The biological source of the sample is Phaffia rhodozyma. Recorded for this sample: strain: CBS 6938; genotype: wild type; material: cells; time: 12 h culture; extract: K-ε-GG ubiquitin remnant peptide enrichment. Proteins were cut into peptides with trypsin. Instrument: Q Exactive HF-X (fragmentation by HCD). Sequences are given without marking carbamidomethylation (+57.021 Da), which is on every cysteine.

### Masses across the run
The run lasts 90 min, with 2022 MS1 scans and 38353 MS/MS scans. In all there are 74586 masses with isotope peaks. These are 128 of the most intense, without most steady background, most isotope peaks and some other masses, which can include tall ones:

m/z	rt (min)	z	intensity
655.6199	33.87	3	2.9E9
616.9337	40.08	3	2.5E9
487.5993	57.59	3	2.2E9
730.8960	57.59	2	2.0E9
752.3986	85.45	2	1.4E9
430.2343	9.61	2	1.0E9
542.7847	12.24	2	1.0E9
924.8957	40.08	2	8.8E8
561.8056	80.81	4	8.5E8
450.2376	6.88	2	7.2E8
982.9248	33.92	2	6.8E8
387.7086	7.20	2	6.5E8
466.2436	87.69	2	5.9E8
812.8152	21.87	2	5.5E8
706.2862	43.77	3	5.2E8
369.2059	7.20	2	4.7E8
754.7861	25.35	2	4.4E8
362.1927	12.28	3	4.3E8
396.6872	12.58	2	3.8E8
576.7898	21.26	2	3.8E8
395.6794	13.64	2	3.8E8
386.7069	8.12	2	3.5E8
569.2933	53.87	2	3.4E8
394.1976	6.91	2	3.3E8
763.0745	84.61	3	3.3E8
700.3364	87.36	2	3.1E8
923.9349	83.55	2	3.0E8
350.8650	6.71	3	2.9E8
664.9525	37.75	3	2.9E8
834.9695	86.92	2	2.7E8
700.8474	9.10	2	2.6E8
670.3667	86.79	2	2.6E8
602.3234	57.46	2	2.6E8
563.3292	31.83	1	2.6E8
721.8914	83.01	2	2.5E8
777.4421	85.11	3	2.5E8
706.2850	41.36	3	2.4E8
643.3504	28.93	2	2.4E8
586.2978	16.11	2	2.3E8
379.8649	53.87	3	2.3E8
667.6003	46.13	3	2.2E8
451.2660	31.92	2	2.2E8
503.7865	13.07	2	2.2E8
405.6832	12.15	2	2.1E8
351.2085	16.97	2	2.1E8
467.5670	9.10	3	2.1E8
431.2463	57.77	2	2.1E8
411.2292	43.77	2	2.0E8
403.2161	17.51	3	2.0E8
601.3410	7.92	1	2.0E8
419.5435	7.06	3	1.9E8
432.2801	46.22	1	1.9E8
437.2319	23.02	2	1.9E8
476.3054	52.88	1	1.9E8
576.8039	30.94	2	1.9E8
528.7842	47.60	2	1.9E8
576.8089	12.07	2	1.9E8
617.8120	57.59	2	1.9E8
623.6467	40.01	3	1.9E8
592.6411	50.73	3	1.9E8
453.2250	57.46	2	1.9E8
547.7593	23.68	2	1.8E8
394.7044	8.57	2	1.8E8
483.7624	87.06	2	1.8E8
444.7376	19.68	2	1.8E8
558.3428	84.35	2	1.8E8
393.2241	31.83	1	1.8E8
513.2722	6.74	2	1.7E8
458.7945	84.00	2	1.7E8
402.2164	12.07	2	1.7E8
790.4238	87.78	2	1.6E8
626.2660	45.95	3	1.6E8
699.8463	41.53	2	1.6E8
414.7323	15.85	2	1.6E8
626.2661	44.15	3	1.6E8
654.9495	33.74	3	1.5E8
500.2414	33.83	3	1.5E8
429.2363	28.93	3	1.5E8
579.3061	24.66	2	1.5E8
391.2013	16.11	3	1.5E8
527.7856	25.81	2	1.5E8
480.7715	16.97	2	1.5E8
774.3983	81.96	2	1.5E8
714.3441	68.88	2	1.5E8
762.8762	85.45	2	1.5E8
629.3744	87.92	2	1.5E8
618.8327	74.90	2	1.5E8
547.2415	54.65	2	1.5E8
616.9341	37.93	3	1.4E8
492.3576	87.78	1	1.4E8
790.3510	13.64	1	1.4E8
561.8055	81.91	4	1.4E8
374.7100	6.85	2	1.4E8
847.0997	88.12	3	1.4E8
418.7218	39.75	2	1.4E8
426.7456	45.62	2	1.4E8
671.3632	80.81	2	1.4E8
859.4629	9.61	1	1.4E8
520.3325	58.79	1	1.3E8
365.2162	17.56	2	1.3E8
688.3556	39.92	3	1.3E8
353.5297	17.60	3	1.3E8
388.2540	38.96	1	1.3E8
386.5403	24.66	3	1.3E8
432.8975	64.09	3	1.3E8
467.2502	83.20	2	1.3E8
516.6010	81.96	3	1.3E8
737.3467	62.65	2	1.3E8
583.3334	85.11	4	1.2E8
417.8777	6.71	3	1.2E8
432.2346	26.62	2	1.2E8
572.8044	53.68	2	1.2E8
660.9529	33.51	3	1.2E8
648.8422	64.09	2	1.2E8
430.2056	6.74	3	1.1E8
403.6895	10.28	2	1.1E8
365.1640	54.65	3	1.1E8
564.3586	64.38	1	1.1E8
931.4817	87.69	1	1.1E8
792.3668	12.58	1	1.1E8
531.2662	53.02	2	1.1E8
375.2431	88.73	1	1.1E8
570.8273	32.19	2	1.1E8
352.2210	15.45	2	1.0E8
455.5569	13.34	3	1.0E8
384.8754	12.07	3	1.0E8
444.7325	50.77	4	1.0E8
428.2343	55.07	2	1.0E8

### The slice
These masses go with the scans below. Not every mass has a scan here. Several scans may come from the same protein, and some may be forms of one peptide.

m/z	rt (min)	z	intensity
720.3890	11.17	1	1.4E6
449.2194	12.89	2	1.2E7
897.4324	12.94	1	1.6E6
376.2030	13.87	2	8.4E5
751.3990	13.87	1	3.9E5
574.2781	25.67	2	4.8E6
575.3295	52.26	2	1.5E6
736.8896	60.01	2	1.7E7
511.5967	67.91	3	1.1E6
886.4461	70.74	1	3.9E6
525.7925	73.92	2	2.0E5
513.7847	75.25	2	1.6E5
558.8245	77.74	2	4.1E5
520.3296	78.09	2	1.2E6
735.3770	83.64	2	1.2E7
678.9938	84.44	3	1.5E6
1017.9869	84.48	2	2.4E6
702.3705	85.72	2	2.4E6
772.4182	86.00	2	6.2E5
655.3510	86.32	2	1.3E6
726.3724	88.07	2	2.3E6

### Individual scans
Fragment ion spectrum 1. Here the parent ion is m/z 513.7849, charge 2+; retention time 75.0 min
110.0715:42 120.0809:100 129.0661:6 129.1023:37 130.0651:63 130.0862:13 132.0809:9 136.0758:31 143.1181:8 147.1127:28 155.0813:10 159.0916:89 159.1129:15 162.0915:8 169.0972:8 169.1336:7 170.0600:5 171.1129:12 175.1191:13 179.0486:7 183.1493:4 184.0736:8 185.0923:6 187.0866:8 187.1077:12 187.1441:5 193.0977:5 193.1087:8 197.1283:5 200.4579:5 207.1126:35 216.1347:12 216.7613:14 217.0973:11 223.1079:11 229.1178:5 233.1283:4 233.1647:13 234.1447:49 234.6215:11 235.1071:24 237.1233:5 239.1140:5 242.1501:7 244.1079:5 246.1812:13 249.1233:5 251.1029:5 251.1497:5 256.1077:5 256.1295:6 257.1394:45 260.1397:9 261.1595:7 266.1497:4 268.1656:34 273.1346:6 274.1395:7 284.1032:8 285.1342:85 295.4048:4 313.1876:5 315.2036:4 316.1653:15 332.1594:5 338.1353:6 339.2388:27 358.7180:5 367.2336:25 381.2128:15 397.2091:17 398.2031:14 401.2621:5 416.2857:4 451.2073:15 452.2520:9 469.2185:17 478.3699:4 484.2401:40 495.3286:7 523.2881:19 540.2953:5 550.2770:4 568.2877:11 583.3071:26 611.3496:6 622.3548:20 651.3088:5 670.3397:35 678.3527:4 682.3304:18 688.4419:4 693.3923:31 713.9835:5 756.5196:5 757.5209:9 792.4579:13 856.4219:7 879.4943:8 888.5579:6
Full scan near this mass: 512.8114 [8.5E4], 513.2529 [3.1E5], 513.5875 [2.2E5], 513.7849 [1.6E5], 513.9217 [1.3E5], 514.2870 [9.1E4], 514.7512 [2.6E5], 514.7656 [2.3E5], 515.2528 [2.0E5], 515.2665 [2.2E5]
Fragment matches:
mz,ion
120.08,F immonium
129.10,y1-18
130.09,y1-17
147.11,y1
207.11,a2
216.13,y2-18
217.10,b2-18
234.14,y2
235.11,b2
242.15,int. AVA
313.19,int. AVAA
316.17,b3-18
381.21,y3
452.25,y4
523.29,y5
622.35,y6
693.39,y7
792.46,y8
879.49,y9
Call: FSVAVAAFSK 99%
From: Heat shock protein (A0A0F7SR66, Phaffia rhodozyma)

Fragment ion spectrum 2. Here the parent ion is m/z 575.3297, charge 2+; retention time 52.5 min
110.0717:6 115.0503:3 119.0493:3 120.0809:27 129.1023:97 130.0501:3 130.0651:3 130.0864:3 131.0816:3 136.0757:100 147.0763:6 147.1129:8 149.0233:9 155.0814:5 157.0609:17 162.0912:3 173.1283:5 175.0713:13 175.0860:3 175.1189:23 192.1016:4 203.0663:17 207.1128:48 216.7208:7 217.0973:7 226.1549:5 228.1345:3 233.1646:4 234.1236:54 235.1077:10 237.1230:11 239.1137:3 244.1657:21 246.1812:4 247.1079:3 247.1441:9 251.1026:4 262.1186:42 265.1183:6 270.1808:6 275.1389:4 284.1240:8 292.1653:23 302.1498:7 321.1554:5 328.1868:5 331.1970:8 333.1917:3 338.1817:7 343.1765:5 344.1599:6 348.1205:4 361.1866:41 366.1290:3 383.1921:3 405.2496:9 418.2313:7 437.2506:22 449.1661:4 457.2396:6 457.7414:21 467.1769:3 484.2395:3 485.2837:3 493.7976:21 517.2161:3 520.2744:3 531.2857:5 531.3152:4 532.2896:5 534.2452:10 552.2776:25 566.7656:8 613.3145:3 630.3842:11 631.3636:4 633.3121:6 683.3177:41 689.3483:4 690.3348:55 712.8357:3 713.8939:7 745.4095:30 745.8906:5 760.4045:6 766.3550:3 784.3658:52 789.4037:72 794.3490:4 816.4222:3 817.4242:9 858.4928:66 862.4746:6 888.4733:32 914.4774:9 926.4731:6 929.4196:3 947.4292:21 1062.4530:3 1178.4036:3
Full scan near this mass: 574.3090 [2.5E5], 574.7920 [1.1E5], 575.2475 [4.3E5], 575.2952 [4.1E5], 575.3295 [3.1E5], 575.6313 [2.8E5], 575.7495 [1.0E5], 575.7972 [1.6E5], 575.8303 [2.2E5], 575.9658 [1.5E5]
Fragment matches:
mz,ion
129.10,y1-18
130.09,y1-17
136.08,Y immonium
147.11,y1
226.15,y2-18
244.17,y2
275.14,b2-17
292.17,b2
328.19,int. IDV
331.20,y3
405.25,b3
418.23,y4
485.28,y9-17(2+)
493.80,y9(2+)
520.27,b4
531.32,y5
630.38,y6
745.41,y7
858.49,y8
Call: YKIDVLSSPK 99%
From: Heat shock protein (A0A0F7SR66, Phaffia rhodozyma)
Probable second peptide in the scan: SDYTMDVYR (2+), giving y1 175.12, b2 203.07, y2 338.18, b3 366.13, y3 437.25, b4 467.18, y4 552.28, y5 683.32, y6 784.37, y7 947.43, y8 1062.45

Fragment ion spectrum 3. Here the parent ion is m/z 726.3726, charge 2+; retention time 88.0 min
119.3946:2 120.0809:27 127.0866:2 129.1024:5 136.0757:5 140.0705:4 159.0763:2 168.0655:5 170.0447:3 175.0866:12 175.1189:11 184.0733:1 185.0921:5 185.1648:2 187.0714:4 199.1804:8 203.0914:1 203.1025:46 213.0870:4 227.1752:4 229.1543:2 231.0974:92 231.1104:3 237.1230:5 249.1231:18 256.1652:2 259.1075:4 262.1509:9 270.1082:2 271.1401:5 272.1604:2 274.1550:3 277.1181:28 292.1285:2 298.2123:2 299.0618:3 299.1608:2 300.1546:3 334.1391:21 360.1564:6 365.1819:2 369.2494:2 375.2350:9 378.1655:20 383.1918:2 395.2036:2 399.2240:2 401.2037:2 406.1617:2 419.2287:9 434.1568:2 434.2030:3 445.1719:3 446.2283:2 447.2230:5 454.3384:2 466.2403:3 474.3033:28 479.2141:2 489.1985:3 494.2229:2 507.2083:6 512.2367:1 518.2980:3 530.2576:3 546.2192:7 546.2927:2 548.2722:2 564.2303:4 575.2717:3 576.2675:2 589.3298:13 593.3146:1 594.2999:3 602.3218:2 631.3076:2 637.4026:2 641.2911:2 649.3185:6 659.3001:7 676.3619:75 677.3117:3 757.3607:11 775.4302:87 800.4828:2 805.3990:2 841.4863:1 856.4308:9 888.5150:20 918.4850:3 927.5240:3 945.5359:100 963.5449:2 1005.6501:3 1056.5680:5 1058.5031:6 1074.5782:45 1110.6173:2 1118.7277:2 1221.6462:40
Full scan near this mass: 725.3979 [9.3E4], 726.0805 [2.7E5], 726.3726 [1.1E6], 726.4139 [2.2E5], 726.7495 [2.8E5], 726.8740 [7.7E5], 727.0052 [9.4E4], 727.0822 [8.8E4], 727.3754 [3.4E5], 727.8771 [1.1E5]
Fragment matches:
mz,ion
120.08,F immonium
159.08,int. EG-28
175.12,y1
187.07,int. EG
203.10,a2
213.09,b2-18
231.10,b2
249.12,int. EF-28
259.11,int. EF-18
262.15,y2
277.12,int. EF
300.15,int. EGL
334.14,int. FEG
360.16,b3-18
375.24,y3
378.17,b3
399.22,int. EGLV
401.20,int. VSDV
406.16,int. EFE
447.22,int. FEGL
474.30,y4
479.21,a4
489.20,b4-18
507.21,b4
546.22,b5-18
564.23,b5
589.33,y5
602.32,y11-18(2+)
649.32,a6
659.30,b6-18
676.36,y6
677.31,b6
775.43,y7
888.52,y8
927.52,y9-18
945.54,y9
1056.57,y10-18
1074.58,y10
1221.65,y11
Call: TEFEGLVSDVLSR 99%
From: Heat shock protein (A0A0F7SR66, Phaffia rhodozyma)

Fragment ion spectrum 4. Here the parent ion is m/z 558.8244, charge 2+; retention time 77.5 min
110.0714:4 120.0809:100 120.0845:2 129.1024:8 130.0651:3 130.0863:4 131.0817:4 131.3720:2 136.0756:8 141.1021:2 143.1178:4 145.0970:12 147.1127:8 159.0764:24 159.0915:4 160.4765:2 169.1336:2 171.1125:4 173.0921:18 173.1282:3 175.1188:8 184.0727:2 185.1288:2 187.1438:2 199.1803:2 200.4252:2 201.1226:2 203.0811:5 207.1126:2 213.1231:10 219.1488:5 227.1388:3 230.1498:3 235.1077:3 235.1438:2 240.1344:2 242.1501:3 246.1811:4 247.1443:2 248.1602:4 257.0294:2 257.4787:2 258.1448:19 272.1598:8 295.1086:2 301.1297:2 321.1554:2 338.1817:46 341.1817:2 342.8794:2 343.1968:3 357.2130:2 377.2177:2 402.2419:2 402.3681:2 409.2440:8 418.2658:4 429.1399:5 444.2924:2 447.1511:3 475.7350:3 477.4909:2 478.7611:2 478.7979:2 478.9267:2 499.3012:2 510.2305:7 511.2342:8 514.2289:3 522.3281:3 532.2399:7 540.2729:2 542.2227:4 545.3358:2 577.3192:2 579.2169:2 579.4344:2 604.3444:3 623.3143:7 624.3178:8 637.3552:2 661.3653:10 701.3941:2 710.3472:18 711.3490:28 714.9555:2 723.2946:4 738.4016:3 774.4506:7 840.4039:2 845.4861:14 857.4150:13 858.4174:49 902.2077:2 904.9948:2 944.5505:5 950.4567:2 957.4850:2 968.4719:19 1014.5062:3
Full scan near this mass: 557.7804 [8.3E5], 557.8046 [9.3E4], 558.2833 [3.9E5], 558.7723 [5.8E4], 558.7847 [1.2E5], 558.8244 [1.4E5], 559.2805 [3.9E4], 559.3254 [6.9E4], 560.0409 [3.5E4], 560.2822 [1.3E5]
Fragment matches:
mz,ion
129.10,y1-18
130.09,y1-17
145.10,a2
147.11,y1
159.09,W immonium
173.09,b2
230.15,y2-18
248.16,y2
272.16,b3
343.20,b4
418.27,y4
604.34,y5
661.37,y6
774.45,y7
845.49,y8
944.55,y9
Call: TAVALGWGITK 99%
From: Heat shock protein (A0A0F7SR66, Phaffia rhodozyma)

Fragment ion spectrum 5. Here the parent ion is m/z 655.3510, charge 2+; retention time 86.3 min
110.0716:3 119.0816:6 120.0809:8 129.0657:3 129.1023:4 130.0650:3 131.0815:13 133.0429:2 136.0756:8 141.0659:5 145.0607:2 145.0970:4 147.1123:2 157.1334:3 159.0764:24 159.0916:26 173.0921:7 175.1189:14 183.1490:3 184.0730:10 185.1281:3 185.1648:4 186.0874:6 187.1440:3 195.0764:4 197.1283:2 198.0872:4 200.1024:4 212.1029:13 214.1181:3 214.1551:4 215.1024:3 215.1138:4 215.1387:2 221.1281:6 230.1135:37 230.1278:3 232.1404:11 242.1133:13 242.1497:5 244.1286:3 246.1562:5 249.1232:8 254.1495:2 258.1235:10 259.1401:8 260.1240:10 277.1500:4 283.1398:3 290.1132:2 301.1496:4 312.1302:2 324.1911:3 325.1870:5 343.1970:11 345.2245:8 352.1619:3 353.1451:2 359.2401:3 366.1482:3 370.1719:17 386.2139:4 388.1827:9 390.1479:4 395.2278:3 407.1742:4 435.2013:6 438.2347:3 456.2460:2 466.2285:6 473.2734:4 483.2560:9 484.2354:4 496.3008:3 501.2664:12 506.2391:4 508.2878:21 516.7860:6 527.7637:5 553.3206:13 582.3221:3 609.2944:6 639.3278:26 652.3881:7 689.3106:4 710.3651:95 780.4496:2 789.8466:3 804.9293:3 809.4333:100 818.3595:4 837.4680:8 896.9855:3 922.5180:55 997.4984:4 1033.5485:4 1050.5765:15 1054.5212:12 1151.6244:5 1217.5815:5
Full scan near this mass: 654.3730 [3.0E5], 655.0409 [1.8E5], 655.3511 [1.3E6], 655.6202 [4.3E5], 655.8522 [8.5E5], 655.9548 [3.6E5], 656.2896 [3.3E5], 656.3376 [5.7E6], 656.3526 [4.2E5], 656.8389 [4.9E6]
Fragment matches:
mz,ion
131.08,a2
136.08,Y immonium
141.07,b2-18
145.10,int. AT-28
159.08,b2
173.09,int. AT
175.12,y1
212.10,int. TQ-18
214.16,int. QL-28
215.11,y2-17
230.11,int. TQ
232.14,y2
242.11,b3-18
242.15,int. QL
260.12,b3
283.14,int. ATQ-18
301.15,int. ATQ
325.19,int. TQL-18
343.20,int. TQL
345.22,y3
366.15,int. AMY
370.17,b4-18
388.18,b4
473.27,a5
483.26,b5-18
484.24,b5-17
501.27,b5
508.29,y4
582.32,b6-18
639.33,y5
710.37,y6
809.43,y7
922.52,y8
1033.55,y9-17
1050.58,y9
1151.62,y10
Call: SATQLVAMYLGR 99%
From: Heat shock protein (A0A0F7SR66, Phaffia rhodozyma)

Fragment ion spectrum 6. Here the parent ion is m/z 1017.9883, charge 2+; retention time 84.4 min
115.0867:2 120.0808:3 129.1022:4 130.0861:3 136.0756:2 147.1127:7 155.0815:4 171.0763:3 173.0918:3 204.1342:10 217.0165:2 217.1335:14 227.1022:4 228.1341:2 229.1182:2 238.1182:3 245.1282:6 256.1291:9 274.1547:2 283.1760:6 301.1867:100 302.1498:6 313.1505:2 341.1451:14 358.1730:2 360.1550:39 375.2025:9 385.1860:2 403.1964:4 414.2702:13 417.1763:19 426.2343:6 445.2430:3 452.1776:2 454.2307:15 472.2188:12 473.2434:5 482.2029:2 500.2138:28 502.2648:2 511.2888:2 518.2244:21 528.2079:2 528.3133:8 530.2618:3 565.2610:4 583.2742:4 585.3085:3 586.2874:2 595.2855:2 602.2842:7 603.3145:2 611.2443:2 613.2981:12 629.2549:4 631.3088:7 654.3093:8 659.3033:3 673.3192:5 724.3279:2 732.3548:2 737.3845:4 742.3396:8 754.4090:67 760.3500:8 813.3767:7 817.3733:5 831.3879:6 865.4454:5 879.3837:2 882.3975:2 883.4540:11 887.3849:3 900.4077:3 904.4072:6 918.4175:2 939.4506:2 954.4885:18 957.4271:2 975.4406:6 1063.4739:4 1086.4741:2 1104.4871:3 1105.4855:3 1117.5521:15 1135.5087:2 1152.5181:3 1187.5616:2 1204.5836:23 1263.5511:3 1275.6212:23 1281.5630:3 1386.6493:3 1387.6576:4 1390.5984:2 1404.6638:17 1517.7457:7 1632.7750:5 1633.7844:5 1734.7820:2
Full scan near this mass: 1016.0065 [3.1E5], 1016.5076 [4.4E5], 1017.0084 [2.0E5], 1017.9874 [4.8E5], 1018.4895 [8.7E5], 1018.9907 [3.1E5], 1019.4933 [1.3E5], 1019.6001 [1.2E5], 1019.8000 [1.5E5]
Fragment matches:
mz,ion
120.08,F immonium
129.10,y1-18
130.09,y1-17
136.08,Y immonium
147.11,y1
155.08,int. GP
204.13,y2
217.13,int. PF-28
227.10,int. EP
228.13,a3
229.12,int. DL
238.12,b3-18
245.13,int. PF
256.13,b3
283.18,y3-18
301.19,y3
302.15,int. GPF
341.15,int. PEN
360.16,int. PFD
375.20,a4
385.19,b4-18
403.20,b4
414.27,y4
417.18,int. GPFD
454.23,int. PENL
500.21,b5-18
511.29,y5-17
518.22,b5
528.31,y5
602.28,int. PFDLE
603.31,a6
613.30,b6-18
631.31,b6
673.32,int. PFDLEA
732.35,a7
737.38,y7-17
742.34,b7-18
754.41,y7
760.35,b7
813.38,b8-18
831.39,b8
865.45,y8-18
883.45,y8
900.41,b9-18
918.42,b9
954.49,y9
1063.47,b10-18
1117.55,y10
1152.52,b11
1187.56,y11-17
1204.58,y11
1263.55,b12-18
1275.62,y12
1281.56,b12
1386.65,y13-18
1387.66,y13-18 13C
1404.66,y13
1517.75,y14
1632.78,y15
1633.78,y15 13C
1734.78,b16
Call: TGPFDLEASYAEPENLPGK 99%
From: Heat shock protein (A0A0F7SR66, Phaffia rhodozyma)

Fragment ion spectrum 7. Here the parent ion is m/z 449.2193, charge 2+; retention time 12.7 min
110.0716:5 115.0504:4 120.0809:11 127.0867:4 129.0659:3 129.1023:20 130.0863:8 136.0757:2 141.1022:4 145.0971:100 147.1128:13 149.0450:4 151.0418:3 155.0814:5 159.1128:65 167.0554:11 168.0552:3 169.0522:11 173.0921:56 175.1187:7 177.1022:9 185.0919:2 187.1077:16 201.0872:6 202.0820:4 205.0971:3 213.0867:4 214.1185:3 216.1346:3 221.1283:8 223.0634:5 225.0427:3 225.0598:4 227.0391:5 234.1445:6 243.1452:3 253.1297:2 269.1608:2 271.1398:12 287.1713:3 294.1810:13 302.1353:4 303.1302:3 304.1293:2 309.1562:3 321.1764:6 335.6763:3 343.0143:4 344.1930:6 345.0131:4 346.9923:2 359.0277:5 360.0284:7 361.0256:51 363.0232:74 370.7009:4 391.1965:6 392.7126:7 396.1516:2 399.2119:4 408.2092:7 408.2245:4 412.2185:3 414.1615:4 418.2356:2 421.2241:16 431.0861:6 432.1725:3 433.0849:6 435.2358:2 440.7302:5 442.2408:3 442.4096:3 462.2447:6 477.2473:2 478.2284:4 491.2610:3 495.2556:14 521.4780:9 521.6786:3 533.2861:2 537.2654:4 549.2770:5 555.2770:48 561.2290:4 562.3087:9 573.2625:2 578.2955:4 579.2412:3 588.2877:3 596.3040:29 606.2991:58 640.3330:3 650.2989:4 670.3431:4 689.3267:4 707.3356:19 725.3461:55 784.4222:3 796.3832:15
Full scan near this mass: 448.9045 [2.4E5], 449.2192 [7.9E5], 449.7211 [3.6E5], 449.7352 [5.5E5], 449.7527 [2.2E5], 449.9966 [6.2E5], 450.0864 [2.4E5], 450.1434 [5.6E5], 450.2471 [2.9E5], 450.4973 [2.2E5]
Fragment matches:
mz,ion
120.08,F immonium
129.10,y1-18
130.09,y1-17
145.10,a2
147.11,y1
155.08,b2-18
173.09,b2
294.18,y2
302.14,b3
303.13,int. TSN
391.20,y3-17
408.22,y3
432.17,int. ETSN
477.25,y4-18
478.23,y4-17
495.26,y4
578.30,y5-18
596.30,y5
707.34,y6-18
725.35,y6
796.38,y7
Call: TAETSNFK 99%
From: Heat shock protein (A0A0F7SR66, Phaffia rhodozyma)

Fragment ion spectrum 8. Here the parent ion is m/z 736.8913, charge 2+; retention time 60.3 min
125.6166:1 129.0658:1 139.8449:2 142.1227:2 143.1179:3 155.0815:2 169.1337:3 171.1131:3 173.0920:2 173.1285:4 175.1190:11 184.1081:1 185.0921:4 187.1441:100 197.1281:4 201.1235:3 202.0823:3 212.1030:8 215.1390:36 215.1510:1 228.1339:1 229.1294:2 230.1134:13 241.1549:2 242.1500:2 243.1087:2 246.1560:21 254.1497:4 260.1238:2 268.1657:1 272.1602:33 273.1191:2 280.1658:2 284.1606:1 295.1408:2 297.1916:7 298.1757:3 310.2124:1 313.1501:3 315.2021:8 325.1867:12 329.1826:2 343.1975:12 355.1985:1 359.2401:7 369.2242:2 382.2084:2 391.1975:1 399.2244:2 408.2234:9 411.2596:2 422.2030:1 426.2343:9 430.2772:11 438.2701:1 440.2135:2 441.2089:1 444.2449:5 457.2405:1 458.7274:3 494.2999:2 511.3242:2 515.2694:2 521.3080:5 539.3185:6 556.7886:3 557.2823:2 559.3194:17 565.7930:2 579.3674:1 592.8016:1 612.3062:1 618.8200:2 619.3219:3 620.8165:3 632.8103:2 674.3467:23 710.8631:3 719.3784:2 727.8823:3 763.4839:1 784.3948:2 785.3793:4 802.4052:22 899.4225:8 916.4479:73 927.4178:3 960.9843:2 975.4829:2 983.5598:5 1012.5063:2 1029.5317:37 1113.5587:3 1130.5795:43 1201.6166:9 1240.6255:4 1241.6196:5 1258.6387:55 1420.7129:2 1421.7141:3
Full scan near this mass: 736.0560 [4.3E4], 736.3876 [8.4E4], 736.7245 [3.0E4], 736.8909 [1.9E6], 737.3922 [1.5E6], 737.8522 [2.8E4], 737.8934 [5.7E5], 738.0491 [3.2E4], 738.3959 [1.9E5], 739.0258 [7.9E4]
Fragment matches:
mz,ion
129.07,int. GA
143.12,int. LG-28
155.08,int. AT-18
171.11,int. LG
173.09,int. AT
175.12,y1
187.14,a2
197.13,b2-18
212.10,int. GAT-18
215.14,b2
228.13,int. LN
229.13,y2-17
230.11,int. GAT
242.15,int. LGA
243.11,int. NQ
246.16,y2
254.15,b3-18
272.16,b3
315.20,a4
325.19,b4-18
329.18,int. TLN
343.20,b4
359.24,y3
426.23,b5-18
430.28,y4
444.24,b5
457.24,int. TLNQ
458.73,y8(2+)
515.27,y9(2+)
539.32,b6-18
556.79,y10-18(2+)
557.28,y10-17(2+)
559.32,y5
565.79,y10(2+)
592.80,y11-17(2+)
620.82,y12-18(2+)
674.35,y6
727.88,p-18(2+)
784.39,y7-18
785.38,y7-17
802.41,y7
899.42,y8-17
916.45,y8
1012.51,y9-17
1029.53,y9
1113.56,y10-17
1130.58,y10
1201.62,y11
1240.63,y12-18
1241.62,y12-17
1258.64,y12
Call: TLGATLNQDEAIAR 99%
From: Heat shock protein (A0A0F7SR66, Phaffia rhodozyma)

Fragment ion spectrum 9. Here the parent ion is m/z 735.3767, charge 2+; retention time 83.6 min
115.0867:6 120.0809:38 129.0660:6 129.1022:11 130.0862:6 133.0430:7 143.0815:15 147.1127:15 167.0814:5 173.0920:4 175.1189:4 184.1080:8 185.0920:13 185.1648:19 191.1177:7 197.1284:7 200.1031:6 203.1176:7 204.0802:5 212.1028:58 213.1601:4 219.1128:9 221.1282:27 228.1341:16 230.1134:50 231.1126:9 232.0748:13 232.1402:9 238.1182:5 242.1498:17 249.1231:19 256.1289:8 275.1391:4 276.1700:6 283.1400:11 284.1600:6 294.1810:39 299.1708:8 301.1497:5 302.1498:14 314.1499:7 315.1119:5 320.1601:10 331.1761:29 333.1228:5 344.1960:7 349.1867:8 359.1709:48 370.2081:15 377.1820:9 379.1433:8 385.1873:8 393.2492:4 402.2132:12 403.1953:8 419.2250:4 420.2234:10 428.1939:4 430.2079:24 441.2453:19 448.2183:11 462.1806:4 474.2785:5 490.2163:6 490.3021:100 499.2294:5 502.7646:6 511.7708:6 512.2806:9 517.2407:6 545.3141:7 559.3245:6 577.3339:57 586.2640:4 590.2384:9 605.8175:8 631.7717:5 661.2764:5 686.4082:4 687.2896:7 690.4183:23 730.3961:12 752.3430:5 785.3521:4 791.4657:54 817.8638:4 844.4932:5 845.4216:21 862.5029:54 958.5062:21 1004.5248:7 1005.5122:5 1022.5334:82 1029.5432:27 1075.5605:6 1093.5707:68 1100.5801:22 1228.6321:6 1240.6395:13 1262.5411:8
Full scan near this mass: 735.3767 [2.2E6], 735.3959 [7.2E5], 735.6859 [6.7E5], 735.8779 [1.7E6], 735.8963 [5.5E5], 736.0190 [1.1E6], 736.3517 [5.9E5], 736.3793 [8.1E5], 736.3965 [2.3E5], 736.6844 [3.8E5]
Fragment matches:
mz,ion
120.08,F immonium
129.07,b2
129.10,y1-18
130.09,y1-17
133.04,C(cam) immonium
147.11,y1
167.08,int. SP-18
173.09,int. AT
185.09,int. SP
191.12,int. FA-28
197.13,int. PV
204.08,int. AC-28
212.10,b3-18
219.11,int. FA
221.13,int. TF-28
230.11,b3
231.11,int. TF-18
232.07,int. AC
249.12,int. TF
276.17,y2-18
284.16,int. SPV
294.18,y2
302.15,int. ATF-18
315.11,int. CAT-18
320.16,int. ATF
333.12,int. CAT
344.20,int. PVF
349.19,a4
359.17,b4-18
377.18,b4
379.14,int. FAC
393.25,y3
420.22,a5
430.21,b5-18
448.22,b5
490.30,y4
502.76,y9-18(2+)
511.77,y9(2+)
559.32,y5-18
577.33,y5
590.24,b6-18
661.28,b7-18
690.42,y6
791.47,y7
844.49,y8-18
862.50,y8
1004.52,y9-18
1005.51,y9-17
1022.53,y9
1075.56,y10-18
1093.57,y10
1240.64,y11
Call: GATFACATLSPVFK 99%
From: Heat shock protein (A0A0F7SR66, Phaffia rhodozyma)

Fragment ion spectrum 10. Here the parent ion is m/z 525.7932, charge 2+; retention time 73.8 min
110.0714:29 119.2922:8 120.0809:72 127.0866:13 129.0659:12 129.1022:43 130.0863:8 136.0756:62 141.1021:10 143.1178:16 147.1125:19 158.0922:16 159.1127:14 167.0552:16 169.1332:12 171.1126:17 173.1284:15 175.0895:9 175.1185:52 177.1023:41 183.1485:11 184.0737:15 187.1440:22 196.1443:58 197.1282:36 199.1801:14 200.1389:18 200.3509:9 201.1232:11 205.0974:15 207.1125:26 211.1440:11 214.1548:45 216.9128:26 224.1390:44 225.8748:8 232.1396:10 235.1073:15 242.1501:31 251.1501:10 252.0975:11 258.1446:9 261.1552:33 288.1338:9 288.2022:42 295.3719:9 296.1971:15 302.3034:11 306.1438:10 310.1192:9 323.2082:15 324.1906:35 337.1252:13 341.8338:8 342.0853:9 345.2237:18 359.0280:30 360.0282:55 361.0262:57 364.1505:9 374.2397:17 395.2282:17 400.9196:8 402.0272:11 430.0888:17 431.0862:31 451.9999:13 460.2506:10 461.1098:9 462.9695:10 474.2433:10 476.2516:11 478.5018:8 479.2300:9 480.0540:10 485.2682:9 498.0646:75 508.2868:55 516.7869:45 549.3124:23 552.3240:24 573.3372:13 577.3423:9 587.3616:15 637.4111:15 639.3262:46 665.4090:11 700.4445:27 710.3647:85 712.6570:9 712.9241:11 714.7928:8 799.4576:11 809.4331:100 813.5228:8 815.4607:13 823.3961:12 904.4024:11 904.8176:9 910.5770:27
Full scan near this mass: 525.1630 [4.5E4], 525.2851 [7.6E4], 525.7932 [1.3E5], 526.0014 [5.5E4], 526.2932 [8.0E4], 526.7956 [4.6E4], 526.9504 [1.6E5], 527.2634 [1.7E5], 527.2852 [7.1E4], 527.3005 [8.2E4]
Compared with scan 5, this peptide measures about 259.12 Da lighter. Recurring here: that scan's y1, y2, y3, y4, y5, y6 and y7. Moved by the same mass: that scan's b5 to 242.15 (b2 here).
Fragment matches:
mz,ion
136.08,Y immonium
158.09,y1-17
175.12,y1
214.15,a2
224.14,b2-18
232.14,y2
242.15,b2
323.21,b3-18
324.19,b3-17
345.22,y3
395.23,b4-17
479.23,int. AMYL
508.29,y4
516.79,p-18(2+)
639.33,y5
710.36,y6
809.43,y7
Call: QLVAMYLGR 99%
From: Heat shock protein (A0A0F7SR66, Phaffia rhodozyma)

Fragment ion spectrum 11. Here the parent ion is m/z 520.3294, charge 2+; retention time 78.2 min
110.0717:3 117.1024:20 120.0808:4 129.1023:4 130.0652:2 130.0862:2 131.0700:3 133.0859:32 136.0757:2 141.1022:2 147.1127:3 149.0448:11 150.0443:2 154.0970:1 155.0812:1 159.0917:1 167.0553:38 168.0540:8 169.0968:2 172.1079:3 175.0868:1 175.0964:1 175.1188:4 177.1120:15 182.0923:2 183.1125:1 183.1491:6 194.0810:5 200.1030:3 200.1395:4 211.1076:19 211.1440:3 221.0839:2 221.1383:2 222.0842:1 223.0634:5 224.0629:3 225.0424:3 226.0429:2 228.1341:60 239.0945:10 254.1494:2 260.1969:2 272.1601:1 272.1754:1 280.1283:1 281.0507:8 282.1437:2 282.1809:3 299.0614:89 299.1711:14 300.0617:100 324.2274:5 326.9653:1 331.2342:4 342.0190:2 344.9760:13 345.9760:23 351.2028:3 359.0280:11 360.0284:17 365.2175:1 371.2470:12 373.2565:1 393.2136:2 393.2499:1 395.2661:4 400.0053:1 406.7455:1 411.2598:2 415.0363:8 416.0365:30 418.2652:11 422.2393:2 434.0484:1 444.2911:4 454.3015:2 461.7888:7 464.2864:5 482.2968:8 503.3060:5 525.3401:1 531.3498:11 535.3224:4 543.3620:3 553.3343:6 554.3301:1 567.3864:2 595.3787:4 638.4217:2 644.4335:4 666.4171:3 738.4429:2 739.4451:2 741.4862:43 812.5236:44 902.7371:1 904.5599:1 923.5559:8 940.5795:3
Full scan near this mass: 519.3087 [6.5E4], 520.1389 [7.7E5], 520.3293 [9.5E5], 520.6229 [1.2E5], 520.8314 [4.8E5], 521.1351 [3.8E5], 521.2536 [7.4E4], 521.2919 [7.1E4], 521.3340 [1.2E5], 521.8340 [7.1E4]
Fragment matches:
mz,ion
129.10,y1-18
130.09,y1-17
147.11,y1
200.14,a2
211.11,b2-17
228.13,b2
254.15,int. LSA-18
260.20,y2
272.16,int. LSA
282.14,b3-17
282.18,int. API
299.17,b3
324.23,int. PIL
331.23,y3
371.25,y7(2+)
395.27,int. APIL
411.26,int. PILS
418.27,y4
461.79,y9-18(2+)
482.30,int. PILSA
531.35,y5
595.38,int. PILSAL
644.43,y6
741.49,y7
812.52,y8
923.56,y9-17
940.58,y9
Call: VQAPILSALK 99%
From: Heat shock protein (A0A0F7SR66, Phaffia rhodozyma)

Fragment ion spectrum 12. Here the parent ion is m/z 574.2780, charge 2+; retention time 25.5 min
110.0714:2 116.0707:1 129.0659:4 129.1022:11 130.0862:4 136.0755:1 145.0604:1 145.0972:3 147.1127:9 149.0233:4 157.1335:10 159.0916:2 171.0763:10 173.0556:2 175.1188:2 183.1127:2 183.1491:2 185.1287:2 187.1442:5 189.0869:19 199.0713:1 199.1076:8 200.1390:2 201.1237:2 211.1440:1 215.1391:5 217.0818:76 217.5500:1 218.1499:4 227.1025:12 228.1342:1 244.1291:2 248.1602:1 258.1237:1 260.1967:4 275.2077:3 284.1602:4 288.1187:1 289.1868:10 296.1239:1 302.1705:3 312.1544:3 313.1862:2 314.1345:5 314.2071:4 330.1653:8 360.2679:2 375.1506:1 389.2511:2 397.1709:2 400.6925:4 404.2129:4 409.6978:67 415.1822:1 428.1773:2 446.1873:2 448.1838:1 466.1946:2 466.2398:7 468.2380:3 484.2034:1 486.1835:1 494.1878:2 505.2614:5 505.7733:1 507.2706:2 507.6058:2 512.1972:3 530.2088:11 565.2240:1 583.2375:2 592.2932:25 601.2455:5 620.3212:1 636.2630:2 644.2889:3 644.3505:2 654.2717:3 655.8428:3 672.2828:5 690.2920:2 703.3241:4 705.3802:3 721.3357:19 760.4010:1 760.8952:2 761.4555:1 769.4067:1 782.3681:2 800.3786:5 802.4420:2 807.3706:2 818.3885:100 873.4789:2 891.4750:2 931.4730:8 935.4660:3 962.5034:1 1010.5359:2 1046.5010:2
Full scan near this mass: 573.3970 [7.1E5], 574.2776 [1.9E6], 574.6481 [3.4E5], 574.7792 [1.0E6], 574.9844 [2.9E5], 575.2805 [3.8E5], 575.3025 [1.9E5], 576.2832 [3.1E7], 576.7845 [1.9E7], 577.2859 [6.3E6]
Fragment matches:
mz,ion
129.10,y1-18
130.09,y1-17
147.11,y1
183.15,int. LP-28
189.09,a2
199.07,b2-18
199.11,int. PE-28
200.14,y2-18
201.12,y2-17
211.14,int. LP
217.08,b2
218.15,y2
227.10,int. PE
244.13,y5-18(2+)
288.12,int. TDA
289.19,y3
296.12,int. PES-18
302.17,a3
312.15,b3-18
314.13,int. PES
330.17,b3
375.15,int. STDA
400.69,y8-18(2+)
404.21,y4
409.70,y8(2+)
415.18,int. PEST
466.24,y9(2+)
505.26,y5
530.21,int. PESTD
592.29,y6
601.25,int. PESTDA
703.32,y7-18
721.34,y7
800.38,y8-18
818.39,y8
931.47,y9
1046.50,y10
Call: TDLPESTDAAK 99%
From: Heat shock protein (A0A0F7SR66, Phaffia rhodozyma)

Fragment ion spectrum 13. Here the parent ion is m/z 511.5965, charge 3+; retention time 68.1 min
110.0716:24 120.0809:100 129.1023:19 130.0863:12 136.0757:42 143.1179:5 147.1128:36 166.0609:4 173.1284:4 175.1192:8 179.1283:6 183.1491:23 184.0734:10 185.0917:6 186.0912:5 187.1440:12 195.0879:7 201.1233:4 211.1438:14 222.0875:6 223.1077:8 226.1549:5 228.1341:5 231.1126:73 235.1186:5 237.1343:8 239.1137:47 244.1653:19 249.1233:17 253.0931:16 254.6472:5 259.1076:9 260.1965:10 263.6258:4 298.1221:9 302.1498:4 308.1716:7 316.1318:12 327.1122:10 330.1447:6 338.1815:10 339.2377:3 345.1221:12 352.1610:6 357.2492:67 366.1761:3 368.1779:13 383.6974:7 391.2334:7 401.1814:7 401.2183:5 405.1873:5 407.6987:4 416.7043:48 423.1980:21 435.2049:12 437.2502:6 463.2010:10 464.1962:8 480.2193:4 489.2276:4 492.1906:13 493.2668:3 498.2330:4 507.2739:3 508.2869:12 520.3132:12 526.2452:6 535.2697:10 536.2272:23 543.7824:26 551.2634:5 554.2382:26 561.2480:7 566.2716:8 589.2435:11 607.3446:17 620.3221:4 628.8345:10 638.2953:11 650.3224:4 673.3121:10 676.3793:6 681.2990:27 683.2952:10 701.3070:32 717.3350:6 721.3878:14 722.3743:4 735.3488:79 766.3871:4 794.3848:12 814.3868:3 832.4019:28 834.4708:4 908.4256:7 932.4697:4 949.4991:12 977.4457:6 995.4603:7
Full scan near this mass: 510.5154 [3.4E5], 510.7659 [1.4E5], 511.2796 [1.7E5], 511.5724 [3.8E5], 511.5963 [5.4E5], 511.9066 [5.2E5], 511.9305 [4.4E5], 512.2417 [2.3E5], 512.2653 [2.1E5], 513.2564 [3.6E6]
Fragment matches:
mz,ion
110.07,H immonium
120.08,F immonium
129.10,y1-18
130.09,y1-17
136.08,Y immonium
147.11,y1
179.13,y3(2+)
249.12,a2
259.11,b2-18
260.20,y2
308.17,int. AVH
330.14,b3-18
339.24,y3-18
352.16,int. VHD
357.25,y3
366.18,int. HDI
480.22,int. HDIN
498.23,b9-18(2+)
520.31,y4
535.27,y9-17(2+)
543.78,y9(2+)
566.27,b5-18
607.34,y5
620.32,y11-17(2+)
628.83,y11(2+)
681.30,b6-18
721.39,y6
794.38,b7-18
834.47,y7
908.43,b8-18
932.47,y8-17
949.50,y8
995.46,b9-18
Call: EFAVHDINSYPIK 99%
From: Heat shock protein (A0A0F7SR66, Phaffia rhodozyma)
Probable second peptide in the scan: THPSMFPPSCFPK (3+), giving b2 239.11, y2 244.17, y3 391.23, b4 423.20, y4 551.26, b5 554.24, y5 638.30, b6 701.31, y6 735.35, y7 832.40

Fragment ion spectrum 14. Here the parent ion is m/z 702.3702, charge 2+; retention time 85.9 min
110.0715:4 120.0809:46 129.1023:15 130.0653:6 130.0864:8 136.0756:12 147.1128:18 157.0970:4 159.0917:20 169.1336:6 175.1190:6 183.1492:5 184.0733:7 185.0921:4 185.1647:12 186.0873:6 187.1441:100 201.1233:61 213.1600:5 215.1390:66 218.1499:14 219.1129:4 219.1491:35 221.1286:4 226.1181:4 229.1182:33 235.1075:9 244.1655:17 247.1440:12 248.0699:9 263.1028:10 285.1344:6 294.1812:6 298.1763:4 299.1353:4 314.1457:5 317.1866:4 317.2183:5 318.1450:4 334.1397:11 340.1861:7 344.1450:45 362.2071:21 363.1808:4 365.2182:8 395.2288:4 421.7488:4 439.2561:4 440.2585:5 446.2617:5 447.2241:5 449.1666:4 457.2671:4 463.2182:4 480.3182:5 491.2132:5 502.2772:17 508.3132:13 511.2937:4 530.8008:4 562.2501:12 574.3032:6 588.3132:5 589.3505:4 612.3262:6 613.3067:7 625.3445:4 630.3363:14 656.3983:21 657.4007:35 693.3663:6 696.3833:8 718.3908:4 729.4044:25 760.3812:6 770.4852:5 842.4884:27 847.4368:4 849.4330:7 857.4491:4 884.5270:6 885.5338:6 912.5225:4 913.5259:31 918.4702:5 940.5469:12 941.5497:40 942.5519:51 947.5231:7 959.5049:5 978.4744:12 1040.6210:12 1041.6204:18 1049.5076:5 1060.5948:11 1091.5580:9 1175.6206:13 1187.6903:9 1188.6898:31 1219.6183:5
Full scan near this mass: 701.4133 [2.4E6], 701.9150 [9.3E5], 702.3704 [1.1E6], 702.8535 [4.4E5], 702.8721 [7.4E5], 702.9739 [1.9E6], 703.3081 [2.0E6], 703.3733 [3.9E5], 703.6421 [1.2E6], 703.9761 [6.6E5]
Fragment matches:
mz,ion
110.07,H immonium
120.08,F immonium
129.10,y1-18
130.09,y1-17
147.11,y1
201.12,a2
218.15,y2
229.12,b2
334.14,int. DFA
344.15,b3
365.22,y3
421.75,y7(2+)
447.22,int. LDFA
457.27,y8(2+)
463.22,a4
491.21,b4
502.28,y4
530.80,y9(2+)
562.25,b5
588.31,y10(2+)
613.31,y5-17
630.34,y5
693.37,p-18(2+)
729.40,y6
842.49,y7
913.53,y8
1060.59,y9
1175.62,y10
Call: DLDFALVQHFAK 99%
From: Heat shock protein (A0A0F7SR66, Phaffia rhodozyma)
Probable second peptide in the scan: TIFVGNLPIEVAK (2+), giving b2 215.14, y3 317.22, b3 362.21, y4 446.26, y6 656.40, y9 940.55

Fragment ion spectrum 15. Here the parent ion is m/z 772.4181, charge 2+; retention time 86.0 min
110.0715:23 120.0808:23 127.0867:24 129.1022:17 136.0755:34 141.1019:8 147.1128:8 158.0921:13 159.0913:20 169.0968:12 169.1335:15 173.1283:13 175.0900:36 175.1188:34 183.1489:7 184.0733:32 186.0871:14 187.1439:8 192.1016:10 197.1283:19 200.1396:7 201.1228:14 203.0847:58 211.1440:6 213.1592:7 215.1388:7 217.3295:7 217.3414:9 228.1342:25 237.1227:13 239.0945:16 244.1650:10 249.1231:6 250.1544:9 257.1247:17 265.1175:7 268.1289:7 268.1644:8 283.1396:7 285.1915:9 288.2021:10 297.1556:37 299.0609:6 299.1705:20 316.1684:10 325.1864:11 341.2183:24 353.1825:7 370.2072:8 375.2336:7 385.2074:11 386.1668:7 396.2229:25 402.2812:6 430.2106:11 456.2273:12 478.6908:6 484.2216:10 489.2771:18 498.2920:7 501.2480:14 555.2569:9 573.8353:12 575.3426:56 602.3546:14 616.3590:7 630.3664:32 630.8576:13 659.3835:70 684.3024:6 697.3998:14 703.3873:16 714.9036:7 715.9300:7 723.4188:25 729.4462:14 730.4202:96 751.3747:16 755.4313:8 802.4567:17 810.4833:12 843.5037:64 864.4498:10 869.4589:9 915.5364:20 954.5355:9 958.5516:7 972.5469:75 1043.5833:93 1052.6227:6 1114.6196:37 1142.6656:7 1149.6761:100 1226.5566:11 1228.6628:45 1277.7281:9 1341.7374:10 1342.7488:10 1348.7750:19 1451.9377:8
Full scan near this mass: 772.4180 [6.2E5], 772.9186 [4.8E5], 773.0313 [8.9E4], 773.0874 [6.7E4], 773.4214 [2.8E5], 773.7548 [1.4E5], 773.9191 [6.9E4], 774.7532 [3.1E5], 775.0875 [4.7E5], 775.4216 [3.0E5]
Fragment matches:
mz,ion
158.09,y1-17
175.09,a2
175.12,y1
203.08,b2
257.12,int. NAA
288.20,y2
299.17,int. LNA
316.17,b3
370.21,int. LNAA
375.23,y3
385.21,int. AAEI
386.17,int. NAAE
430.21,b4
484.22,b5-17
489.28,y4
501.25,b5
555.26,b6-17
659.38,y6
684.30,b7-17
730.42,y7
843.50,y8
954.54,y9-18
972.55,y9
1043.58,y10
1114.62,y11
1228.66,y12
1341.74,y13
1342.75,y13 13C
Call: AMLNAAEIAGLNSLR 99%
From: Heat shock protein (A0A0F7SR66, Phaffia rhodozyma)

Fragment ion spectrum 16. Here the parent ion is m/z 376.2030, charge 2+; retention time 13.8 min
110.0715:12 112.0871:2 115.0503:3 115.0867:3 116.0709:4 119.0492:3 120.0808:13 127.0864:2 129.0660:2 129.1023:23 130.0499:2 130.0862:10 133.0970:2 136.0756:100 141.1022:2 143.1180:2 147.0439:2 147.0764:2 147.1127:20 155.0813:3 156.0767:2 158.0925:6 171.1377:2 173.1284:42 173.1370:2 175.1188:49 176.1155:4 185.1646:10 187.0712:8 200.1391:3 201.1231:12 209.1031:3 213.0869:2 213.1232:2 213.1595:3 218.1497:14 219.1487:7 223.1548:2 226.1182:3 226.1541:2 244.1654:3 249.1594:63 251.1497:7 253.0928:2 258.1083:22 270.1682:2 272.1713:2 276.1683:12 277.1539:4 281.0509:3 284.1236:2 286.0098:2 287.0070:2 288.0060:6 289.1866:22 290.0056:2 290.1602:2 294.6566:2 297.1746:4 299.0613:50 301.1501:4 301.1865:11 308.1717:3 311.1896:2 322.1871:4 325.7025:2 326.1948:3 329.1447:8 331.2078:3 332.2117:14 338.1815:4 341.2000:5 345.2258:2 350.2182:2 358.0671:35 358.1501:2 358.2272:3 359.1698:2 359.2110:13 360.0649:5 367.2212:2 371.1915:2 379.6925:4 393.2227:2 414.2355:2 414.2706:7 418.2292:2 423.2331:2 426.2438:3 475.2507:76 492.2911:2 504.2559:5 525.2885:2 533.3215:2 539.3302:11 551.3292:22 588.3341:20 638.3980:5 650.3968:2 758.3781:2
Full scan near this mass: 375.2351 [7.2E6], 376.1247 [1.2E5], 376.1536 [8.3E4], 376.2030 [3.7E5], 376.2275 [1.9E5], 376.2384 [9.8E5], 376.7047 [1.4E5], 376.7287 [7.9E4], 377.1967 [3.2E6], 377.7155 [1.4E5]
Fragment matches:
mz,ion
129.10,y1-18
130.09,y1-17
136.08,Y immonium
147.11,y1
200.14,y2-18
201.12,y2-17
218.15,y2
249.16,a2
258.11,int. GEA
277.15,b2
289.19,y3
329.14,int. GEAA
371.19,int. IGEA
418.23,y4
475.25,y5
588.33,y6
Call: YIGEAAK 99%
From: Heat shock protein (A0A0F7SR66, Phaffia rhodozyma)

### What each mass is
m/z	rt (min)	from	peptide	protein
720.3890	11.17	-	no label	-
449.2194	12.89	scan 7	TAETSNFK	Heat shock protein (A0A0F7SR66)
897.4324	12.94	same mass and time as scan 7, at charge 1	TAETSNFK	Heat shock protein (A0A0F7SR66)
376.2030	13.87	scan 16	YIGEAAK	Heat shock protein (A0A0F7SR66)
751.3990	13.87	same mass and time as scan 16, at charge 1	YIGEAAK	Heat shock protein (A0A0F7SR66)
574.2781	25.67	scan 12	TDLPESTDAAK	Heat shock protein (A0A0F7SR66)
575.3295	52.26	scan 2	YKIDVLSSPK	Heat shock protein (A0A0F7SR66)
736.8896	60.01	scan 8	TLGATLNQDEAIAR	Heat shock protein (A0A0F7SR66)
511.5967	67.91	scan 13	EFAVHDINSYPIK	Heat shock protein (A0A0F7SR66)
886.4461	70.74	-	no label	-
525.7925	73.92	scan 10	QLVAMYLGR	Heat shock protein (A0A0F7SR66)
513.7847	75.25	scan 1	FSVAVAAFSK	Heat shock protein (A0A0F7SR66)
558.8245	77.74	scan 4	TAVALGWGITK	Heat shock protein (A0A0F7SR66)
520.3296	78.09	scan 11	VQAPILSALK	Heat shock protein (A0A0F7SR66)
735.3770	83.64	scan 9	GATFACATLSPVFK	Heat shock protein (A0A0F7SR66)
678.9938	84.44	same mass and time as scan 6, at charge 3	TGPFDLEASYAEPENLPGK	Heat shock protein (A0A0F7SR66)
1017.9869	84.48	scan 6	TGPFDLEASYAEPENLPGK	Heat shock protein (A0A0F7SR66)
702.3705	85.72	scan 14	DLDFALVQHFAK	Heat shock protein (A0A0F7SR66)
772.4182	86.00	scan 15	AMLNAAEIAGLNSLR	Heat shock protein (A0A0F7SR66)
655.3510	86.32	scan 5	SATQLVAMYLGR	Heat shock protein (A0A0F7SR66)
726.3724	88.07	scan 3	TEFEGLVSDVLSR	Heat shock protein (A0A0F7SR66)

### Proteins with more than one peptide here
- Scans 1, 2, 3, 4, 5, 6, 7, 8, 9, 10, 11, 12, 13, 14, 15 and 16: 16 peptides of Heat shock protein (A0A0F7SR66, Phaffia rhodozyma). These scans cover residues 48-62, 114-125, 156-170, 176-197, 209-218, 236-247, 253-262, 304-326, 362-389, 392-404 and 442-460 of its 789 residues.